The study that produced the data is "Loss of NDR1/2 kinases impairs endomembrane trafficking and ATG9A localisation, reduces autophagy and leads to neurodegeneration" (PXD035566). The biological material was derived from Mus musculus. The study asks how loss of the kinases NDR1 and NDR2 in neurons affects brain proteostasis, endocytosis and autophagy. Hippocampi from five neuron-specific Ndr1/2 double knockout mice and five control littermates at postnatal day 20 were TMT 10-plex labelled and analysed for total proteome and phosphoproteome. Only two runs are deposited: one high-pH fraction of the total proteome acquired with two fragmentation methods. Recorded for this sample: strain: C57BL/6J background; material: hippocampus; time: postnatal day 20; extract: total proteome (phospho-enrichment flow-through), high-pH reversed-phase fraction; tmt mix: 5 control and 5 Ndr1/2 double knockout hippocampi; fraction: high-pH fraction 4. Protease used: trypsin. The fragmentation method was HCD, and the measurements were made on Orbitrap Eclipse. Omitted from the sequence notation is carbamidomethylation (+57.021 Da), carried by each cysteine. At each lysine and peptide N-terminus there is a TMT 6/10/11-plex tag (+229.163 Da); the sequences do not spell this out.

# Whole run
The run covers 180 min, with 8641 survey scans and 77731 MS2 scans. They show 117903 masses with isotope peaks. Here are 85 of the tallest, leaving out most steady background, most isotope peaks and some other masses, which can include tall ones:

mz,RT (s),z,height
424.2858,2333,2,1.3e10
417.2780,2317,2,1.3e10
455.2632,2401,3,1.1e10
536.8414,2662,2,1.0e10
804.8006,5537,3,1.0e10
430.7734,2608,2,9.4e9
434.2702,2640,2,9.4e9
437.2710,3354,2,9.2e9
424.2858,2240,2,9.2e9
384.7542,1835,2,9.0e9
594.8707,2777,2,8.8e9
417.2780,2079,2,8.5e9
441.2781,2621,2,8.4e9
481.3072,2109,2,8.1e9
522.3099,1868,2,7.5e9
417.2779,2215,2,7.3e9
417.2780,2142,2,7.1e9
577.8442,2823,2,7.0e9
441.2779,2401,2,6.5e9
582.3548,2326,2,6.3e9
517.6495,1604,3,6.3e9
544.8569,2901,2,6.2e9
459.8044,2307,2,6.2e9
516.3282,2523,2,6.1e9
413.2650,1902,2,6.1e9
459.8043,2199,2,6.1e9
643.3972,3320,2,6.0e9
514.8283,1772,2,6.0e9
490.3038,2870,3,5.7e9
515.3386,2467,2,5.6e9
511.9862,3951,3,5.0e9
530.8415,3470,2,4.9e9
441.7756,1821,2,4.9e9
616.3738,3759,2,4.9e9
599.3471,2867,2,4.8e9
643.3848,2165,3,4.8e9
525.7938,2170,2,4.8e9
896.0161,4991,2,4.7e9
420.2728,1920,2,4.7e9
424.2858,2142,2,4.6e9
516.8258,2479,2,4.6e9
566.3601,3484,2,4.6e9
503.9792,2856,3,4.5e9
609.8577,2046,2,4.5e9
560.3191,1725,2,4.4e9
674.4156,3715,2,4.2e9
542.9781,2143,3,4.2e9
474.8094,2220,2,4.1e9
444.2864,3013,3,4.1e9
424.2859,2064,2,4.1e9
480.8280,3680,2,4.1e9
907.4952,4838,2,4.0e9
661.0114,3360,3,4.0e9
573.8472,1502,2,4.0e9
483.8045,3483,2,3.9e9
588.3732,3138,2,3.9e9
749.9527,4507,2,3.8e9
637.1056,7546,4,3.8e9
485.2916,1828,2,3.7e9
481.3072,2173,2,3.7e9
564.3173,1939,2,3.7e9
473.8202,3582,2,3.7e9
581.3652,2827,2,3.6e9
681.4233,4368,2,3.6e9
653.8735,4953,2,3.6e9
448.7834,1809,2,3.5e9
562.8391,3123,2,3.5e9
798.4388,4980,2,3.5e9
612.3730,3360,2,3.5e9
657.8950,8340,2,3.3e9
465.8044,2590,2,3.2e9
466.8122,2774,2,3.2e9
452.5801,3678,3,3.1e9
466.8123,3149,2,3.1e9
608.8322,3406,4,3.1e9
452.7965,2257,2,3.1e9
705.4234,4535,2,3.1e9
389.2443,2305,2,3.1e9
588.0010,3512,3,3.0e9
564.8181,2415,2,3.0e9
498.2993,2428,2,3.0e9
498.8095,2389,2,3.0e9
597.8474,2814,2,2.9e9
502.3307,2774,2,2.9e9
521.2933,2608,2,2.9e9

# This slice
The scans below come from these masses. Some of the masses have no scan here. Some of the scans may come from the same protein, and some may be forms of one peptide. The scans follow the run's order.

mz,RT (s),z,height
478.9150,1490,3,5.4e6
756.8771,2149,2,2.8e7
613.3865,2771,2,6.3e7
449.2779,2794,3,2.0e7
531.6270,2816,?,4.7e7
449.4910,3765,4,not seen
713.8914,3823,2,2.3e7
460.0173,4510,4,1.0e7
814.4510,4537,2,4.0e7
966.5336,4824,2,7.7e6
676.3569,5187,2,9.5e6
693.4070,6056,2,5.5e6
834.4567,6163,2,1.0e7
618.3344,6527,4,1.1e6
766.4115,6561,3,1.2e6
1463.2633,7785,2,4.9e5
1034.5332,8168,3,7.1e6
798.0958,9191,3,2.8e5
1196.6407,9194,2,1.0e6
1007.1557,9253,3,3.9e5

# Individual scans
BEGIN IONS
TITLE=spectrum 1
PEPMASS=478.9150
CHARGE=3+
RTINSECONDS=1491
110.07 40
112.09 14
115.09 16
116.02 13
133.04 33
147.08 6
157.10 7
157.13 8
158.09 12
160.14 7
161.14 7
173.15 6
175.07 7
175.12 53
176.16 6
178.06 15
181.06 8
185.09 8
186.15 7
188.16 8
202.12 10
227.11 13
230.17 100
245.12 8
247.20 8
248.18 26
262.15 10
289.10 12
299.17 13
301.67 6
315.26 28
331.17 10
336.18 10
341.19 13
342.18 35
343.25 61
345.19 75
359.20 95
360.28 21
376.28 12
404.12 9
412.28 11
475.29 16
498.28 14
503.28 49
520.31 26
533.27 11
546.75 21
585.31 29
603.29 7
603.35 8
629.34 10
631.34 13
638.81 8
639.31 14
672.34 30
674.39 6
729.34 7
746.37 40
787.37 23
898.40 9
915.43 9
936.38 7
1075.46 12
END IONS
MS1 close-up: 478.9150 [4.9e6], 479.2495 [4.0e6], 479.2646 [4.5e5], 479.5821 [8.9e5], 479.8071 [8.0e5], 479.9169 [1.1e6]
Putative IDs:
1. LCQDSSRPSR [0.99]
Protein: Serine/threonine-protein kinase DCLK2 (Dclk2, Q6PGN3)
Fragment matches:
* 112.09 = imm(R-NH3)
* 133.04 = imm(C(cam))
* 147.08 = int(SS-CO)
* 157.10 = int(PS-CO)
* 158.09 = y1-NH3
* 175.07 = int(SS)
* 175.12 = y1
* 185.09 = int(PS)
* 230.17 = intact tag
* 245.12 = y2-NH3
* 262.15 = y2
* 289.10 = int(CQ)
* 301.67 = y5^2
* 315.26 = a1
* 331.17 = int(SSR)
* 336.18 = y6-H2O^2
* 341.19 = y3-H2O
* 342.18 = y3-NH3
* 343.25 = b1
* 345.19 = y6^2
* 359.20 = y3
* 404.12 = int(CQD)
* 475.29 = a2
* 498.28 = y4-NH3
* 503.28 = b2
* 546.75 = y9^2
* 585.31 = y5-NH3
* 603.35 = a3
* 631.34 = b3
* 672.34 = y6-NH3
* 729.34 = b4-NH3
* 746.37 = b4
* 787.37 = y7-NH3
* 915.43 = y8-NH3
* 1075.46 = y9-NH3

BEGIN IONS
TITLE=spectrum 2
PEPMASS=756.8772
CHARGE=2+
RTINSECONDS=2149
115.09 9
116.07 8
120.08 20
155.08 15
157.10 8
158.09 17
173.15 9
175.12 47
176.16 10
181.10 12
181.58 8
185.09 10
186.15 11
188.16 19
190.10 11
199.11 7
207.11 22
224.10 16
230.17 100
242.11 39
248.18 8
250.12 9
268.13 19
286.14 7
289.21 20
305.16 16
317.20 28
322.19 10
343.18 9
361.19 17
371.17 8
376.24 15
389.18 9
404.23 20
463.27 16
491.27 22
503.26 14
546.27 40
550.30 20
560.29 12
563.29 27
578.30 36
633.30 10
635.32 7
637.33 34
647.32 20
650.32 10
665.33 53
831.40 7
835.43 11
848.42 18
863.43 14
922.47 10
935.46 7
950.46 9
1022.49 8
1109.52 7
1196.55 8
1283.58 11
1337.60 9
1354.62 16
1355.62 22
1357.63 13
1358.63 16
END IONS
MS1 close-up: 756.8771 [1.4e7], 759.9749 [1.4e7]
Putative IDs:
1. SSSSSPTSPGSFR [0.99]
Protein: Serine/threonine-protein kinase DCLK2 (Dclk2, Q6PGN3)
Fragment matches:
* 120.08 = imm(F)
* 155.08 = int(PG)
* 157.10 = int(SP-CO)
* 158.09 = y1-NH3
* 175.12 = y1
* 181.10 = int(PT-H2O)
* 185.09 = int(SP)
* 199.11 = int(PT)
* 224.10 = int(SPG-H2O)
* 230.17 = intact tag
* 242.11 = int(SPG)
* 268.13 = int(SPT-H2O)
* 286.14 = int(SPT)
* 289.21 = a1
* 305.16 = y2-NH3
* 317.20 = b1
* 322.19 = y2
* 376.24 = a2
* 389.18 = int(PGSF)
* 404.23 = b2
* 463.27 = a3
* 491.27 = b3
* 546.27 = y5-NH3
* 550.30 = a4
* 560.29 = b4-H2O
* 563.29 = y5
* 578.30 = b4
* 633.30 = y6-NH3
* 637.33 = a5
* 647.32 = b5-H2O
* 650.32 = y6
* 665.33 = b5
* 831.40 = y8-NH3
* 835.43 = a7
* 848.42 = y8
* 863.43 = b7
* 922.47 = a8
* 935.46 = y9
* 950.46 = b8
* 1022.49 = y10
* 1109.52 = y11
* 1196.55 = y12

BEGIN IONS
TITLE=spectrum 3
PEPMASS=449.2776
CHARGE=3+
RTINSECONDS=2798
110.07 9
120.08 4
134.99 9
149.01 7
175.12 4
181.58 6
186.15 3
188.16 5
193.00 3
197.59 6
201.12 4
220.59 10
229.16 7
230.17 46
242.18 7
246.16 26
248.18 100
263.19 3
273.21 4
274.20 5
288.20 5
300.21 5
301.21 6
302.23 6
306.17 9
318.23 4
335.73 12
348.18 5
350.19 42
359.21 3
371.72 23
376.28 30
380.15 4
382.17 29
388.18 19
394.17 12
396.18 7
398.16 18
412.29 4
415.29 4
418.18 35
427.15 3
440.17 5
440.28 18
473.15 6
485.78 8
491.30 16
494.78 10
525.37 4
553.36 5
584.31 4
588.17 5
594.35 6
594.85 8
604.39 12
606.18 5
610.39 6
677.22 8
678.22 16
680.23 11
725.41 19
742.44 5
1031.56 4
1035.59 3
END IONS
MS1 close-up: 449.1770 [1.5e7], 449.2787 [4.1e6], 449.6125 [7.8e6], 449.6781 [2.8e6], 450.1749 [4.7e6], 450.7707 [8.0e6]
Putative IDs:
1. ARIGDLDK [0.99]
Protein: Gamma-aminobutyric acid receptor-associated protein (Gabarap, Q9DCD6)
Fragment matches:
* 229.16 = b2^2
* 230.17 = intact tag
* 273.21 = a1
* 301.21 = b1
* 371.72 = b5^2
* 376.28 = y1
* 440.28 = b2-NH3
* 485.78 = b7^2
* 491.30 = y2
* 553.36 = b3-NH3
* 604.39 = y3
* 610.39 = b4-NH3
* 725.41 = b5-NH3
* 742.44 = b5

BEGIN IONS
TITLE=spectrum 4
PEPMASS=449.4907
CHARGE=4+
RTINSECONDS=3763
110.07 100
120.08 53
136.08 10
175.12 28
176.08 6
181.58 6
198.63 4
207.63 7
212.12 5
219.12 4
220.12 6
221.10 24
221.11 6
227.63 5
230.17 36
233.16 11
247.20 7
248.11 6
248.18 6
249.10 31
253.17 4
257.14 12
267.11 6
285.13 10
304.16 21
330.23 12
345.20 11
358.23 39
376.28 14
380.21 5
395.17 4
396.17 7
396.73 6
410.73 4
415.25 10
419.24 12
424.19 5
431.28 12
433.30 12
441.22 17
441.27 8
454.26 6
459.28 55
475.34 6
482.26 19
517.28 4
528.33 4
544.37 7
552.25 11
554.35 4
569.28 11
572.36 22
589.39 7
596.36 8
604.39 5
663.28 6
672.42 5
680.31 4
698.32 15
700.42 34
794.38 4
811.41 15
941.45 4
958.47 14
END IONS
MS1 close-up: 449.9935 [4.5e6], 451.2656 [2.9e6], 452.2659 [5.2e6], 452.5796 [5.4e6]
Putative IDs:
1. QTLQHFLEQHER [0.99]
Protein: Isoform 3 of Pre-mRNA-processing factor 40 homolog B (Prpf40b, Q80W14-3) (or a close relative)
Fragment matches:
* 110.07 = imm(H)
* 120.08 = imm(F)
* 175.12 = y1
* 221.11 = y3^2
* 230.17 = intact tag
* 249.10 = int(HE-H2O)
* 257.14 = int(HF-CO)
* 267.11 = int(HE)
* 285.13 = int(HF)
* 304.16 = y2
* 330.23 = a1
* 358.23 = b1
* 395.17 = int(EQH)
* 410.73 = b5-NH3^2
* 419.24 = b5^2
* 424.19 = y3-NH3
* 431.28 = a2
* 441.22 = y3
* 441.27 = b2-H2O
* 459.28 = b2
* 544.37 = a3
* 552.25 = y4-NH3
* 554.35 = b3-H2O
* 569.28 = y4
* 572.36 = b3
* 672.42 = a4
* 680.31 = y5-H2O
* 698.32 = y5
* 700.42 = b4
* 794.38 = y6-NH3
* 811.41 = y6
* 941.45 = y7-NH3
* 958.47 = y7

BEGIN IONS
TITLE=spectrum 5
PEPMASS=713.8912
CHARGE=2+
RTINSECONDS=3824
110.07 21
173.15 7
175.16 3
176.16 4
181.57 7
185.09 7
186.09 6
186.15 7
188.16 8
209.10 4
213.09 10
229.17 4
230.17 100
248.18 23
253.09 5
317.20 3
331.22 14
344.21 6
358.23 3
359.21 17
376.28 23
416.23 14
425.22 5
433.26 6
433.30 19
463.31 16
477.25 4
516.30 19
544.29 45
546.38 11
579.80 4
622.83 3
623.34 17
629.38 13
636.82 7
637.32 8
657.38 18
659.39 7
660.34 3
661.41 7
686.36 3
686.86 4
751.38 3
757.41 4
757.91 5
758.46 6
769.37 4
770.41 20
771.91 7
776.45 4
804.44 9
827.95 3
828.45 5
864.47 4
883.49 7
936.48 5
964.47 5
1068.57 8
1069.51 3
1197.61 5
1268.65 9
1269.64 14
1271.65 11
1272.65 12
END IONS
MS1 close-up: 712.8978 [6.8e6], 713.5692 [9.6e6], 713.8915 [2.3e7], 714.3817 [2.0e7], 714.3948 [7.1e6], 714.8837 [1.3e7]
Putative IDs:
1. EGQIFCSK [0.99]
Protein: Serine/threonine-protein kinase DCLK2 (Dclk2, Q6PGN3)
Fragment matches:
* 230.17 = intact tag
* 331.22 = a1
* 359.21 = b1
* 376.28 = y1
* 416.23 = b2
* 463.31 = y2
* 516.30 = a3
* 544.29 = b3
* 623.34 = y3
* 629.38 = a4
* 657.38 = b4
* 770.41 = y4
* 776.45 = a5
* 804.44 = b5
* 883.49 = y5
* 936.48 = a6
* 964.47 = b6
* 1068.57 = y7

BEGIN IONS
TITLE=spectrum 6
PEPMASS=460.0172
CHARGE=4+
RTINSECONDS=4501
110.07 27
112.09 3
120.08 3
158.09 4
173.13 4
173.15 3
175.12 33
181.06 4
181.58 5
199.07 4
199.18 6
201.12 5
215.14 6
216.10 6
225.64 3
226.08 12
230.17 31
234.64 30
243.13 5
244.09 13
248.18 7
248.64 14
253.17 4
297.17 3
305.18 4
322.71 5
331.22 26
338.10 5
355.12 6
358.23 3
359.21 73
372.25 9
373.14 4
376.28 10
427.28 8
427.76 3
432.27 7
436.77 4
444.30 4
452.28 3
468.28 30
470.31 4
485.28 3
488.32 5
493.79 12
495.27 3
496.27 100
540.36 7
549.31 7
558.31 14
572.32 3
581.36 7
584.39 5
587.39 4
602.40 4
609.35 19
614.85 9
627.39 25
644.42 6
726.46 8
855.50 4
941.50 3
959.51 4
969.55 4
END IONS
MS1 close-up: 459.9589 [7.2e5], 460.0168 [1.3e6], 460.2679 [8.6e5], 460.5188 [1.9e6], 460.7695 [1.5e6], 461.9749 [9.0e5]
Putative IDs:
1. EHLIENEVSILRR [0.99]
Protein: Serine/threonine-protein kinase DCLK2 (Dclk2, Q6PGN3)
Fragment matches:
* 110.07 = imm(H)
* 112.09 = imm(R-NH3)
* 158.09 = y1-NH3
* 173.13 = int(SI-CO)
* 175.12 = y1
* 201.12 = int(SI)
* 215.14 = int(IE-CO)
* 216.10 = int(EN-CO)
* 226.08 = int(EN-H2O)
* 230.17 = intact tag
* 243.13 = int(IE)
* 244.09 = int(EN)
* 248.64 = b2^2
* 305.18 = b3^2
* 322.71 = y5^2
* 331.22 = y2
* 355.12 = int(ENE-H2O)
* 359.21 = b1
* 372.25 = y6^2
* 373.14 = int(ENE)
* 427.28 = y3-NH3
* 427.76 = y7-H2O^2
* 436.77 = y7^2
* 444.30 = y3
* 468.28 = a2
* 470.31 = int(SILR)
* 485.28 = y8-NH3^2
* 493.79 = y8^2
* 496.27 = b2
* 540.36 = y4-NH3
* 549.31 = y9-H2O^2
* 558.31 = y9^2
* 581.36 = a3
* 609.35 = b3
* 614.85 = y10^2
* 627.39 = y5-NH3
* 644.42 = y5
* 726.46 = y6-NH3
* 855.50 = y7-NH3
* 969.55 = y8-NH3

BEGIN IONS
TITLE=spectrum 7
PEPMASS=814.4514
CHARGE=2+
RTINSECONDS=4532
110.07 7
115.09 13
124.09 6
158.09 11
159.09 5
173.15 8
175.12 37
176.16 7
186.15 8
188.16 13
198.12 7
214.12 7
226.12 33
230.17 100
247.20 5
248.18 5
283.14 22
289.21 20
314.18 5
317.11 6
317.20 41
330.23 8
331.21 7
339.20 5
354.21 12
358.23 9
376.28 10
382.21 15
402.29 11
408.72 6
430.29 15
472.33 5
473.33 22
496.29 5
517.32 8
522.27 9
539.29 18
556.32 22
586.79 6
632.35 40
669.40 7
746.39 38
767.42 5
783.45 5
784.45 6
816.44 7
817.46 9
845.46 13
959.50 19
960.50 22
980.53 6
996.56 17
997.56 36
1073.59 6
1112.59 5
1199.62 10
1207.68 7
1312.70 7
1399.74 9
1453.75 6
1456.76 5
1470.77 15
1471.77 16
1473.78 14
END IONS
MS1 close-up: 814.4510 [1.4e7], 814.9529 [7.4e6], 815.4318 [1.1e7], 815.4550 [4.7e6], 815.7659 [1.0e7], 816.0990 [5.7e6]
Putative IDs:
1. SLSDNVNLPQGVR [0.99]
Protein: Serine/threonine-protein kinase DCLK2 (Dclk2, Q6PGN3)
Fragment matches:
* 158.09 = y1-NH3
* 175.12 = y1
* 230.17 = intact tag
* 283.14 = int(PQG)
* 289.21 = a1
* 314.18 = y3-NH3
* 317.11 = int(SDN)
* 317.20 = b1
* 331.21 = y3
* 339.20 = int(LPQ)
* 382.21 = int(PQGV)
* 402.29 = a2
* 430.29 = b2
* 517.32 = b3
* 539.29 = y5-NH3
* 556.32 = y5
* 632.35 = b4
* 669.40 = y6
* 746.39 = b5
* 783.45 = y7
* 817.46 = a6
* 845.46 = b6
* 959.50 = b7
* 960.50 = b7 isotope
* 996.56 = y9

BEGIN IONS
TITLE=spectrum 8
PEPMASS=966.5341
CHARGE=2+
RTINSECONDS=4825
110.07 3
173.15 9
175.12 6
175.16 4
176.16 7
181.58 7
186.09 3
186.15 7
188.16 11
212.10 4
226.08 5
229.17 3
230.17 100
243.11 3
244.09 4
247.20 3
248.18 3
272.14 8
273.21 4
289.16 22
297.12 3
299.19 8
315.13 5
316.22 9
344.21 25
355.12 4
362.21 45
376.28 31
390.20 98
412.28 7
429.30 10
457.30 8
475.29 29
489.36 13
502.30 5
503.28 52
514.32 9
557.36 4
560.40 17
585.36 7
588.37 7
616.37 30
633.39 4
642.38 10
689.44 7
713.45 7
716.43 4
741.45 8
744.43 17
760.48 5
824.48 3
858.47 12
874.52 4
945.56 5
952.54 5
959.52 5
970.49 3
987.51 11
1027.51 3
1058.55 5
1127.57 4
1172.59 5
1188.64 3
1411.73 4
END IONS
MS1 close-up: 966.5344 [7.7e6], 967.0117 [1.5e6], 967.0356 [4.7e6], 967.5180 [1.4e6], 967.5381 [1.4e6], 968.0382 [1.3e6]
Putative IDs:
1. CIIQNEANAEALK [0.99]
Protein: RELT-like protein 2 (Rell2, Q8BRJ3)
Fragment matches:
* 186.09 = int(AN)
* 226.08 = int(NE-H2O)
* 230.17 = intact tag
* 243.11 = int(QN)
* 244.09 = int(NE)
* 297.12 = int(NEA-H2O)
* 315.13 = int(NEA)
* 362.21 = a1
* 376.28 = y1
* 390.20 = b1
* 475.29 = a2
* 489.36 = y2
* 503.28 = b2
* 560.40 = y3
* 588.37 = a3
* 616.37 = b3
* 689.44 = y4
* 716.43 = a4
* 744.43 = b4
* 760.48 = y5
* 858.47 = b5
* 874.52 = y6
* 945.56 = y7
* 959.52 = a6
* 970.49 = b6-NH3
* 987.51 = b6
* 1058.55 = b7
* 1172.59 = b8
* 1188.64 = y9

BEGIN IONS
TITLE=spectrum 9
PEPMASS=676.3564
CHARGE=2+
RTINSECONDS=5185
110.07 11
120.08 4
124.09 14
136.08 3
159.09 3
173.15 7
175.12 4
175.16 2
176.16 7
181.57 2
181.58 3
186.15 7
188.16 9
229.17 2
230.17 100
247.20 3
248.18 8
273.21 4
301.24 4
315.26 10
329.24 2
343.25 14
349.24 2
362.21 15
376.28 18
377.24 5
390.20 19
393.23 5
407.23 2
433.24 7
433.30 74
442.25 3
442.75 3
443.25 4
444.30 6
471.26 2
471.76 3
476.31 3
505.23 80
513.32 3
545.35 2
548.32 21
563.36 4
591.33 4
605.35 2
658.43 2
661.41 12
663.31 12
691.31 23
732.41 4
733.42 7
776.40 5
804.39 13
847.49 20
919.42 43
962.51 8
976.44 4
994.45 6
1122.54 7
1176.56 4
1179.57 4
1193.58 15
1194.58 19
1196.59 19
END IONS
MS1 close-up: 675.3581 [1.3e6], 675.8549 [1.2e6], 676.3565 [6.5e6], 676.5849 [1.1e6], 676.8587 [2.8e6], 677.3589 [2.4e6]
Putative IDs:
1. CDWLDGK [0.99]
Protein: Peptidyl-prolyl cis-trans isomerase H (Ppih, Q9D868)
Fragment matches:
* 159.09 = imm(W)
* 230.17 = intact tag
* 362.21 = a1
* 376.28 = y1
* 390.20 = b1
* 433.30 = y2
* 505.23 = b2
* 548.32 = y3
* 661.41 = y4
* 663.31 = a3
* 691.31 = b3
* 776.40 = a4
* 804.39 = b4
* 847.49 = y5
* 919.42 = b5
* 962.51 = y6
* 976.44 = b6

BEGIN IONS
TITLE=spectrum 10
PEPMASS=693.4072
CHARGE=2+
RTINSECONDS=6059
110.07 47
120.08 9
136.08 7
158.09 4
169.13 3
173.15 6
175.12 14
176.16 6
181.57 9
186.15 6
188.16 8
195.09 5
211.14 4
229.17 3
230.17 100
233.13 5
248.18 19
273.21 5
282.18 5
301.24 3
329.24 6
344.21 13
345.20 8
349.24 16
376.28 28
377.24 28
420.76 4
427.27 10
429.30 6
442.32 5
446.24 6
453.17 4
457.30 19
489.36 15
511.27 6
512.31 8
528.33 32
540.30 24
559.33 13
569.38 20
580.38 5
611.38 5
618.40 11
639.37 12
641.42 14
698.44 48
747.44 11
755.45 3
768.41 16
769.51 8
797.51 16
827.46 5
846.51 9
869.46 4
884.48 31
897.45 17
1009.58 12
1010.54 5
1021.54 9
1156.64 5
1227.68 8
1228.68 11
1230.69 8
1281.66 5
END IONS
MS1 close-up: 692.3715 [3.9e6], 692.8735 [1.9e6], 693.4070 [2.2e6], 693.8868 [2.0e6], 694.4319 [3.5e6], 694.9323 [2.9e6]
Putative IDs:
1. FYVEELK [0.99]
Protein: Isoform 3 of Pre-mRNA-processing factor 40 homolog B (Prpf40b, Q80W14-3) (or a close relative)
Fragment matches:
* 120.08 = imm(F)
* 136.08 = imm(Y)
* 230.17 = intact tag
* 349.24 = a1
* 376.28 = y1
* 377.24 = b1
* 489.36 = y2
* 512.31 = a2
* 540.30 = b2
* 611.38 = a3
* 618.40 = y3
* 639.37 = b3
* 747.44 = y4
* 768.41 = b4
* 846.51 = y5
* 869.46 = a5
* 897.45 = b5
* 1009.58 = y6
* 1010.54 = b6
Another precursor seems to contribute: NLALGVPYHGEEPLALR (3+), giving y1 175.12, b2 457.30, b3 528.33, y5 569.38, b4 641.42, b5 698.44, b6 797.51, y7 827.46, y8 884.48, y9 1021.54, y11 1281.66

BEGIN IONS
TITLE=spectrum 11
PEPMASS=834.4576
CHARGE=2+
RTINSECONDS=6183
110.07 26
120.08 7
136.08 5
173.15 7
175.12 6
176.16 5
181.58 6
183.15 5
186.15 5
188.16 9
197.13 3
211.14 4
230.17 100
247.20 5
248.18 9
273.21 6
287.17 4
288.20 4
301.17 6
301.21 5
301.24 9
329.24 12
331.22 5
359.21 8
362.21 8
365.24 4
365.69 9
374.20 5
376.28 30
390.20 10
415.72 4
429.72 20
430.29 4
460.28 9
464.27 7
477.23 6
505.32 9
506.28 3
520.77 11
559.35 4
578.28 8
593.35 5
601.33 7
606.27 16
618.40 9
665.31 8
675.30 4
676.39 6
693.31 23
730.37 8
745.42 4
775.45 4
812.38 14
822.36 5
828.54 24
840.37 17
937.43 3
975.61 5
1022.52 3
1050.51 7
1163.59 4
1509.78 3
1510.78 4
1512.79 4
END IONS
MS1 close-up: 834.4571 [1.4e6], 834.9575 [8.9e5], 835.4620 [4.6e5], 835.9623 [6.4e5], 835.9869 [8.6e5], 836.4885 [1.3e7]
Putative IDs:
1. CSESFPLLEK [0.99]
Protein: Serine/threonine-protein kinase DCLK2 (Dclk2, Q6PGN3)
Fragment matches:
* 120.08 = imm(F)
* 230.17 = intact tag
* 362.21 = a1
* 376.28 = y1
* 390.20 = b1
* 477.23 = b2
* 505.32 = y2
* 578.28 = a3
* 606.27 = b3
* 618.40 = y3
* 665.31 = a4
* 675.30 = b4-H2O
* 693.31 = b4
* 812.38 = a5
* 822.36 = b5-H2O
* 828.54 = y5
* 840.37 = b5
* 937.43 = b6
* 975.61 = y6
* 1022.52 = a7
* 1050.51 = b7
* 1163.59 = b8

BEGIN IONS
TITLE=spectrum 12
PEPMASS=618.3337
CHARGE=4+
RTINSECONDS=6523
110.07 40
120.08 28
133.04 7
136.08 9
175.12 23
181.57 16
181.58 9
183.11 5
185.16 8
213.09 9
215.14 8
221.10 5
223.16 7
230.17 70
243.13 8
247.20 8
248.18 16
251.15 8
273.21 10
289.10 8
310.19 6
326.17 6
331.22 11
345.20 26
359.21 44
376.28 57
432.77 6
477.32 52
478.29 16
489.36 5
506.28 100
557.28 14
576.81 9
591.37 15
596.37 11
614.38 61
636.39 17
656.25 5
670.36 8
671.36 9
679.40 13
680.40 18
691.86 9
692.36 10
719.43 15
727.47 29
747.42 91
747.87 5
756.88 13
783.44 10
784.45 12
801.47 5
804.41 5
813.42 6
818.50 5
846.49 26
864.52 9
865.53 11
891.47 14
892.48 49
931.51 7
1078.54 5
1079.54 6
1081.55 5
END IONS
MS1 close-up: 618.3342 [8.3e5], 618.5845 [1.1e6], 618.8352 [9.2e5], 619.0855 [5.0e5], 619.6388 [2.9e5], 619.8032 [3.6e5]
Putative IDs:
1. EFLQVLETECQHLHTK [0.99]
Protein: Isoform 3 of Pre-mRNA-processing factor 40 homolog B (Prpf40b, Q80W14-3)
Fragment matches:
* 110.07 = imm(H)
* 120.08 = imm(F)
* 133.04 = imm(C(cam))
* 215.14 = int(LE-CO)
* 223.16 = int(HL-CO)
* 230.17 = intact tag
* 243.13 = int(LE)
* 251.15 = int(HL)
* 289.10 = int(CQ)
* 331.22 = a1
* 359.21 = b1
* 376.28 = y1
* 432.77 = y5^2
* 477.32 = y2
* 478.29 = a2
* 506.28 = b2
* 576.81 = y7^2
* 591.37 = a3
* 596.37 = y3-H2O
* 614.38 = y3
* 691.86 = y9^2
* 692.36 = y9^2 isotope
* 719.43 = a4
* 727.47 = y4
* 747.42 = b4
* 818.50 = a5
* 846.49 = b5
* 864.52 = y5

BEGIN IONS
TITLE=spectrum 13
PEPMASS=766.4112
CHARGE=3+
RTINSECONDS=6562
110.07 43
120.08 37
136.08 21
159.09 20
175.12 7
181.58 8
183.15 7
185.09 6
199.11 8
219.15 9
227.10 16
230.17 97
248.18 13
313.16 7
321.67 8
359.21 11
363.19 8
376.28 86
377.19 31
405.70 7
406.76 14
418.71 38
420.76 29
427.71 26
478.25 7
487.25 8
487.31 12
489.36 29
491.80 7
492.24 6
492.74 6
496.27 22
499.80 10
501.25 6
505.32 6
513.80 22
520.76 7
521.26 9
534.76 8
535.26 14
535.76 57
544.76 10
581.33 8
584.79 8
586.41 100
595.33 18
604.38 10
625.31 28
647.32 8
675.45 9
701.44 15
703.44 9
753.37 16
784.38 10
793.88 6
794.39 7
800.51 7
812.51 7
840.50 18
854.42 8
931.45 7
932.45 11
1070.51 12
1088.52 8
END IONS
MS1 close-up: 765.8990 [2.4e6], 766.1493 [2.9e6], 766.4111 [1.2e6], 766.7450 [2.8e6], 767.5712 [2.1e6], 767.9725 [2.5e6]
Putative IDs:
1. EHEQTFSYFVVDPIK [0.99]
Protein: Cilia- and flagella-associated protein 300 (Cfap300, Q8CC70)
Fragment matches:
* 110.07 = imm(H)
* 120.08 = imm(F)
* 136.08 = imm(Y)
* 230.17 = intact tag
* 313.16 = b3^2
* 359.21 = b1
* 376.28 = y1
* 377.19 = b4^2
* 418.71 = b5-H2O^2
* 427.71 = b5^2
* 489.36 = y2
* 492.24 = b6-H2O^2
* 492.74 = b6-H2O^2 isotope
* 496.27 = b2
* 501.25 = b6^2
* 535.76 = b7-H2O^2
* 544.76 = b7^2
* 586.41 = y3
* 625.31 = b3
* 701.44 = y4
* 753.37 = b4
* 800.51 = y5
* 854.42 = b5
* 1070.51 = b7-H2O
* 1088.52 = b7
Another precursor seems to contribute: DTSNHFHVFVGDLSPEITTEDIK (4+), giving y3 604.38, b4 647.32, b5 784.38, b6 931.45

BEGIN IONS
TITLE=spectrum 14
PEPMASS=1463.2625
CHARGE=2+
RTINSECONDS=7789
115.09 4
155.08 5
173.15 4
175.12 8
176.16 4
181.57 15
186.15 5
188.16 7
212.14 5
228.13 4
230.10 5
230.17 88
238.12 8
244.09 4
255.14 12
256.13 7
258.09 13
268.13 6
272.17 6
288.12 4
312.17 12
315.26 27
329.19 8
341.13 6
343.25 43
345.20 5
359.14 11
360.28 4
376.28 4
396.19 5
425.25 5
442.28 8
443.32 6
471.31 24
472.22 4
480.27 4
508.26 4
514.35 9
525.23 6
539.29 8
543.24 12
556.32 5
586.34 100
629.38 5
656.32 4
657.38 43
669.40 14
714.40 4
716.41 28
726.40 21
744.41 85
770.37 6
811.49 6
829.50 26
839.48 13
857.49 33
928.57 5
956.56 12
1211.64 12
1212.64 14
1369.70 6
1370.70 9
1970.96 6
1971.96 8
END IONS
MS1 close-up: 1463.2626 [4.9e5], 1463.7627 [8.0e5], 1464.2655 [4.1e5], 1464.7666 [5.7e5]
Putative IDs:
1. LQDASLVPCTLEGTPGTSAELNLGPR [0.99]
Protein: RELT-like protein 2 (Rell2, Q8BRJ3)
Fragment matches:
* 155.08 = int(PG)
* 175.12 = y1
* 228.13 = int(LN)
* 230.10 = int(PC-CO)
* 230.17 = intact tag
* 238.12 = int(GTP-H2O)
* 244.09 = int(QD)
* 255.14 = y2-NH3
* 256.13 = int(GTP)
* 258.09 = int(PC)
* 272.17 = y2
* 288.12 = int(EGT)
* 312.17 = y3-NH3
* 315.26 = a1
* 329.19 = y3
* 341.13 = int(PCT-H2O)
* 343.25 = b1
* 359.14 = int(PCT)
* 425.25 = y4-NH3
* 442.28 = y4
* 443.32 = a2
* 471.31 = b2
* 472.22 = int(PCTL)
* 539.29 = y5-NH3
* 543.24 = int(PGTSAE)
* 556.32 = y5
* 586.34 = b3
* 629.38 = a4
* 657.38 = b4
* 669.40 = y6
* 716.41 = a5
* 726.40 = b5-H2O
* 744.41 = b5
* 829.50 = a6
* 839.48 = b6-H2O
* 857.49 = b6
* 928.57 = a7
* 956.56 = b7
* 1211.64 = y12
* 1212.64 = y12 isotope
* 1369.70 = y14

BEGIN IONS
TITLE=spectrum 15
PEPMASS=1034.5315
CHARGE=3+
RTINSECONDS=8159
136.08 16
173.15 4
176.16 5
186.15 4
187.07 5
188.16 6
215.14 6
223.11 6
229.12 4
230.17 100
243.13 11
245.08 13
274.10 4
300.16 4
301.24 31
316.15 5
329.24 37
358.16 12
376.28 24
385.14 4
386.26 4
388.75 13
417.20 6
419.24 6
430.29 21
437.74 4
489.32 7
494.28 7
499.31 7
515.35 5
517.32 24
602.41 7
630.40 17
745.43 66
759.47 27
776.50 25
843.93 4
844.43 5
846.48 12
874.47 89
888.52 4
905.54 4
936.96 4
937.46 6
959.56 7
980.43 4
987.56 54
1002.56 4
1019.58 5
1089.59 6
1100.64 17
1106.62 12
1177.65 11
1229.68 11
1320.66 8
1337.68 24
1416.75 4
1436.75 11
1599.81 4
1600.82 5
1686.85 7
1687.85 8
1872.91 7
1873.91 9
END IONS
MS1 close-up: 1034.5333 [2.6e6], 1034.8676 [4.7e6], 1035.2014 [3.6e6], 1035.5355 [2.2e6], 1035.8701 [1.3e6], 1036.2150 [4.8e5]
Putative IDs:
1. VTSLDELLEGESYVCASNEPFRK [0.99]
Protein: Serine/threonine-protein kinase DCLK2 (Dclk2, Q6PGN3)
Fragment matches:
* 136.08 = imm(Y)
* 187.07 = int(EG)
* 215.14 = int(EL-CO)
* 229.12 = int(LD)
* 230.17 = intact tag
* 243.13 = int(EL)
* 245.08 = int(DE)
* 274.10 = int(GES)
* 300.16 = int(LEG)
* 301.24 = a1
* 316.15 = int(SLD)
* 329.24 = b1
* 358.16 = int(LDE)
* 376.28 = y1
* 388.75 = y4^2
* 417.20 = int(TSLD)
* 430.29 = b2
* 489.32 = a3
* 499.31 = b3-H2O
* 515.35 = y2-NH3
* 517.32 = b3
* 602.41 = a4
* 630.40 = b4
* 745.43 = b5
* 759.47 = y4-NH3
* 776.50 = y4
* 843.93 = y12^2
* 844.43 = y12^2 isotope
* 846.48 = a6
* 874.47 = b6
* 888.52 = y5-NH3
* 905.54 = y5
* 936.96 = y14^2
* 937.46 = y14^2 isotope
* 959.56 = a7
* 987.56 = b7
* 1002.56 = y6-NH3
* 1019.58 = y6
* 1089.59 = y7-NH3
* 1100.64 = b8
* 1106.62 = y7
* 1177.65 = y8
* 1229.68 = b9
* 1320.66 = y9-NH3
* 1337.68 = y9
* 1436.75 = y10
* 1599.81 = y11
* 1600.82 = y11 isotope
* 1686.85 = y12
* 1687.85 = y12 isotope
* 1872.91 = y14
* 1873.91 = y14 isotope

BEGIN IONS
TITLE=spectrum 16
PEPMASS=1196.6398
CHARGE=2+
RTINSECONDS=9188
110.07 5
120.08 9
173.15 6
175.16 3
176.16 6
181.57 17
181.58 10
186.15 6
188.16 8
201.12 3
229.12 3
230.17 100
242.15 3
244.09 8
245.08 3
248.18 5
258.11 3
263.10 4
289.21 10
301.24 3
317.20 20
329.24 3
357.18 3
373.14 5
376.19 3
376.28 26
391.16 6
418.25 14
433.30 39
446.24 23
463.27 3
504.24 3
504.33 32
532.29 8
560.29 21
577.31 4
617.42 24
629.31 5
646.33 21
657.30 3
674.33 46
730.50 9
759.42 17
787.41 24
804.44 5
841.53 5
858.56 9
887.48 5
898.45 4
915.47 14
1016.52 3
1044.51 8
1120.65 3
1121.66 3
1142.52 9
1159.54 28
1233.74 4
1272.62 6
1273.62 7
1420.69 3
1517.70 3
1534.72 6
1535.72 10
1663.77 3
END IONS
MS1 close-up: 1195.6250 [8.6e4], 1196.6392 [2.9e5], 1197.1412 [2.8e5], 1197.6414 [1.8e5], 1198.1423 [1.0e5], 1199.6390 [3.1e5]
Putative IDs:
1. SENNLQEDLFDQILAGK [0.99]
Protein: Serine/threonine-protein kinase DCLK2 (Dclk2, Q6PGN3)
Fragment matches:
* 120.08 = imm(F)
* 201.12 = int(DL-CO)
* 229.12 = int(DL)
* 230.17 = intact tag
* 242.15 = int(LQ)
* 244.09 = int(EN)
* 245.08 = int(ED)
* 258.11 = int(QE)
* 263.10 = int(FD)
* 289.21 = a1
* 317.20 = b1
* 357.18 = int(DQI)
* 373.14 = int(QED)
* 376.19 = int(DLF)
* 376.28 = y1
* 391.16 = int(FDQ)
* 418.25 = a2
* 433.30 = y2
* 446.24 = b2
* 504.24 = int(LFDQ)
* 504.33 = y3
* 532.29 = a3
* 560.29 = b3
* 617.42 = y4
* 646.33 = a4
* 657.30 = b4-NH3
* 674.33 = b4
* 730.50 = y5
* 759.42 = a5
* 787.41 = b5
* 841.53 = y6-NH3
* 858.56 = y6
* 887.48 = a6
* 898.45 = b6-NH3
* 915.47 = b6
* 1016.52 = a7
* 1044.51 = b7
* 1120.65 = y8
* 1121.66 = y8 isotope
* 1142.52 = b8-NH3
* 1159.54 = b8
* 1233.74 = y9
* 1272.62 = b9
* 1273.62 = b9 isotope
* 1517.70 = b11-NH3
* 1534.72 = b11
* 1535.72 = b11 isotope

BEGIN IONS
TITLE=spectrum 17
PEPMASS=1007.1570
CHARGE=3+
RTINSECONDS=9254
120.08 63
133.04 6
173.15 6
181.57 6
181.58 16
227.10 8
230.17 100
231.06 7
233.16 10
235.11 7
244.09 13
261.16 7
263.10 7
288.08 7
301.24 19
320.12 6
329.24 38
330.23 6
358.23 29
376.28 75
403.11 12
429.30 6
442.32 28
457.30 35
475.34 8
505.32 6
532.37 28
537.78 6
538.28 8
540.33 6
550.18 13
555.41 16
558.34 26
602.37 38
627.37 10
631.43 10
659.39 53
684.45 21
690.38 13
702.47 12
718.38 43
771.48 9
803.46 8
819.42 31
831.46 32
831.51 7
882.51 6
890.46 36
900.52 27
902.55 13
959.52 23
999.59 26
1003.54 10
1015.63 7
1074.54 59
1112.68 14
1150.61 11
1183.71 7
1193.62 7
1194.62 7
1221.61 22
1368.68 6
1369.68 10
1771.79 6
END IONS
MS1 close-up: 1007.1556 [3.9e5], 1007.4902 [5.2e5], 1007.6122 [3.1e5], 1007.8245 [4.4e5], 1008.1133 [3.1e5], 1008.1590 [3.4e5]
Putative IDs:
1. QVTCLQDFFGDDDVFIACGPEK [0.99]
Protein: Serine/threonine-protein kinase DCLK2 (Dclk2, Q6PGN3)
Fragment matches:
* 120.08 = imm(F)
* 133.04 = imm(C(cam))
* 227.10 = int(PE)
* 230.17 = intact tag
* 231.06 = int(DD)
* 233.16 = int(FI-CO)
* 235.11 = int(DF-CO)
* 244.09 = int(QD)
* 261.16 = int(FI)
* 263.10 = int(DF)
* 288.08 = int(GDD)
* 320.12 = int(FGD)
* 330.23 = a1
* 358.23 = b1
* 376.28 = y1
* 403.11 = int(GDDD)
* 429.30 = a2
* 457.30 = b2
* 505.32 = y2
* 540.33 = b3-H2O
* 558.34 = b3
* 602.37 = y3
* 659.39 = y4
* 690.38 = a4
* 718.38 = b4
* 803.46 = a5
* 819.42 = y5
* 831.46 = b5
* 890.46 = y6
* 959.52 = b6
* 1003.54 = y7
* 1074.54 = b7
* 1150.61 = y8
* 1193.62 = a8
* 1194.62 = a8 isotope
* 1221.61 = b8
* 1368.68 = b9
* 1369.68 = b9 isotope

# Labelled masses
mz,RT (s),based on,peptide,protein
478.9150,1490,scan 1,LCQDSSRPSR,Dclk2
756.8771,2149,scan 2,SSSSSPTSPGSFR,Dclk2
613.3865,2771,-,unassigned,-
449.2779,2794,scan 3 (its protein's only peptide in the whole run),ARIGDLDK,Gabarap (rests on one peptide)
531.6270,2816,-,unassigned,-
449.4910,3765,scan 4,QTLQHFLEQHER,Prpf40b (or a close relative)
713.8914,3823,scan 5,EGQIFCSK,Dclk2
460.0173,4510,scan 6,EHLIENEVSILRR,Dclk2
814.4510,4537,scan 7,SLSDNVNLPQGVR,Dclk2
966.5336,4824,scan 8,CIIQNEANAEALK,Rell2
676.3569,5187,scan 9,CDWLDGK,Ppih
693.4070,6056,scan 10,FYVEELK,Prpf40b (or a close relative)
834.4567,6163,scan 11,CSESFPLLEK,Dclk2
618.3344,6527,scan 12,EFLQVLETECQHLHTK,Prpf40b
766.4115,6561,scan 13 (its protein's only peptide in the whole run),EHEQTFSYFVVDPIK,Cfap300 (rests on one peptide)
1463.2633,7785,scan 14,LQDASLVPCTLEGTPGTSAELNLGPR,Rell2
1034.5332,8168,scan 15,VTSLDELLEGESYVCASNEPFRK,Dclk2
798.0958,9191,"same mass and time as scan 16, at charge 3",SENNLQEDLFDQILAGK,Dclk2
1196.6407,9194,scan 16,SENNLQEDLFDQILAGK,Dclk2
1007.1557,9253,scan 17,QVTCLQDFFGDDDVFIACGPEK,Dclk2

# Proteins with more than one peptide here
- Scans 1, 2, 5, 6, 7, 11, 15, 16 and 17: 9 peptides of Serine/threonine-protein kinase DCLK2 (Dclk2, Q6PGN3). These scans cover residues 109-121, 132-154, 251-272, 336-348, 383-392, 433-445, 592-608 and 697-714 of its 756 residues.
- Scans 4, 10 and 12: 3 peptides of Isoform 3 of Pre-mRNA-processing factor 40 homolog B (Prpf40b, Q80W14-3). These scans cover residues 348-359, 546-552 and 678-693 of its 873 residues. 2 of the peptides could also come from a close relative.
- Scans 8 and 14: 2 peptides of RELT-like protein 2 (Rell2, Q8BRJ3). These scans cover residues 78-90 and 242-267 of its 303 residues.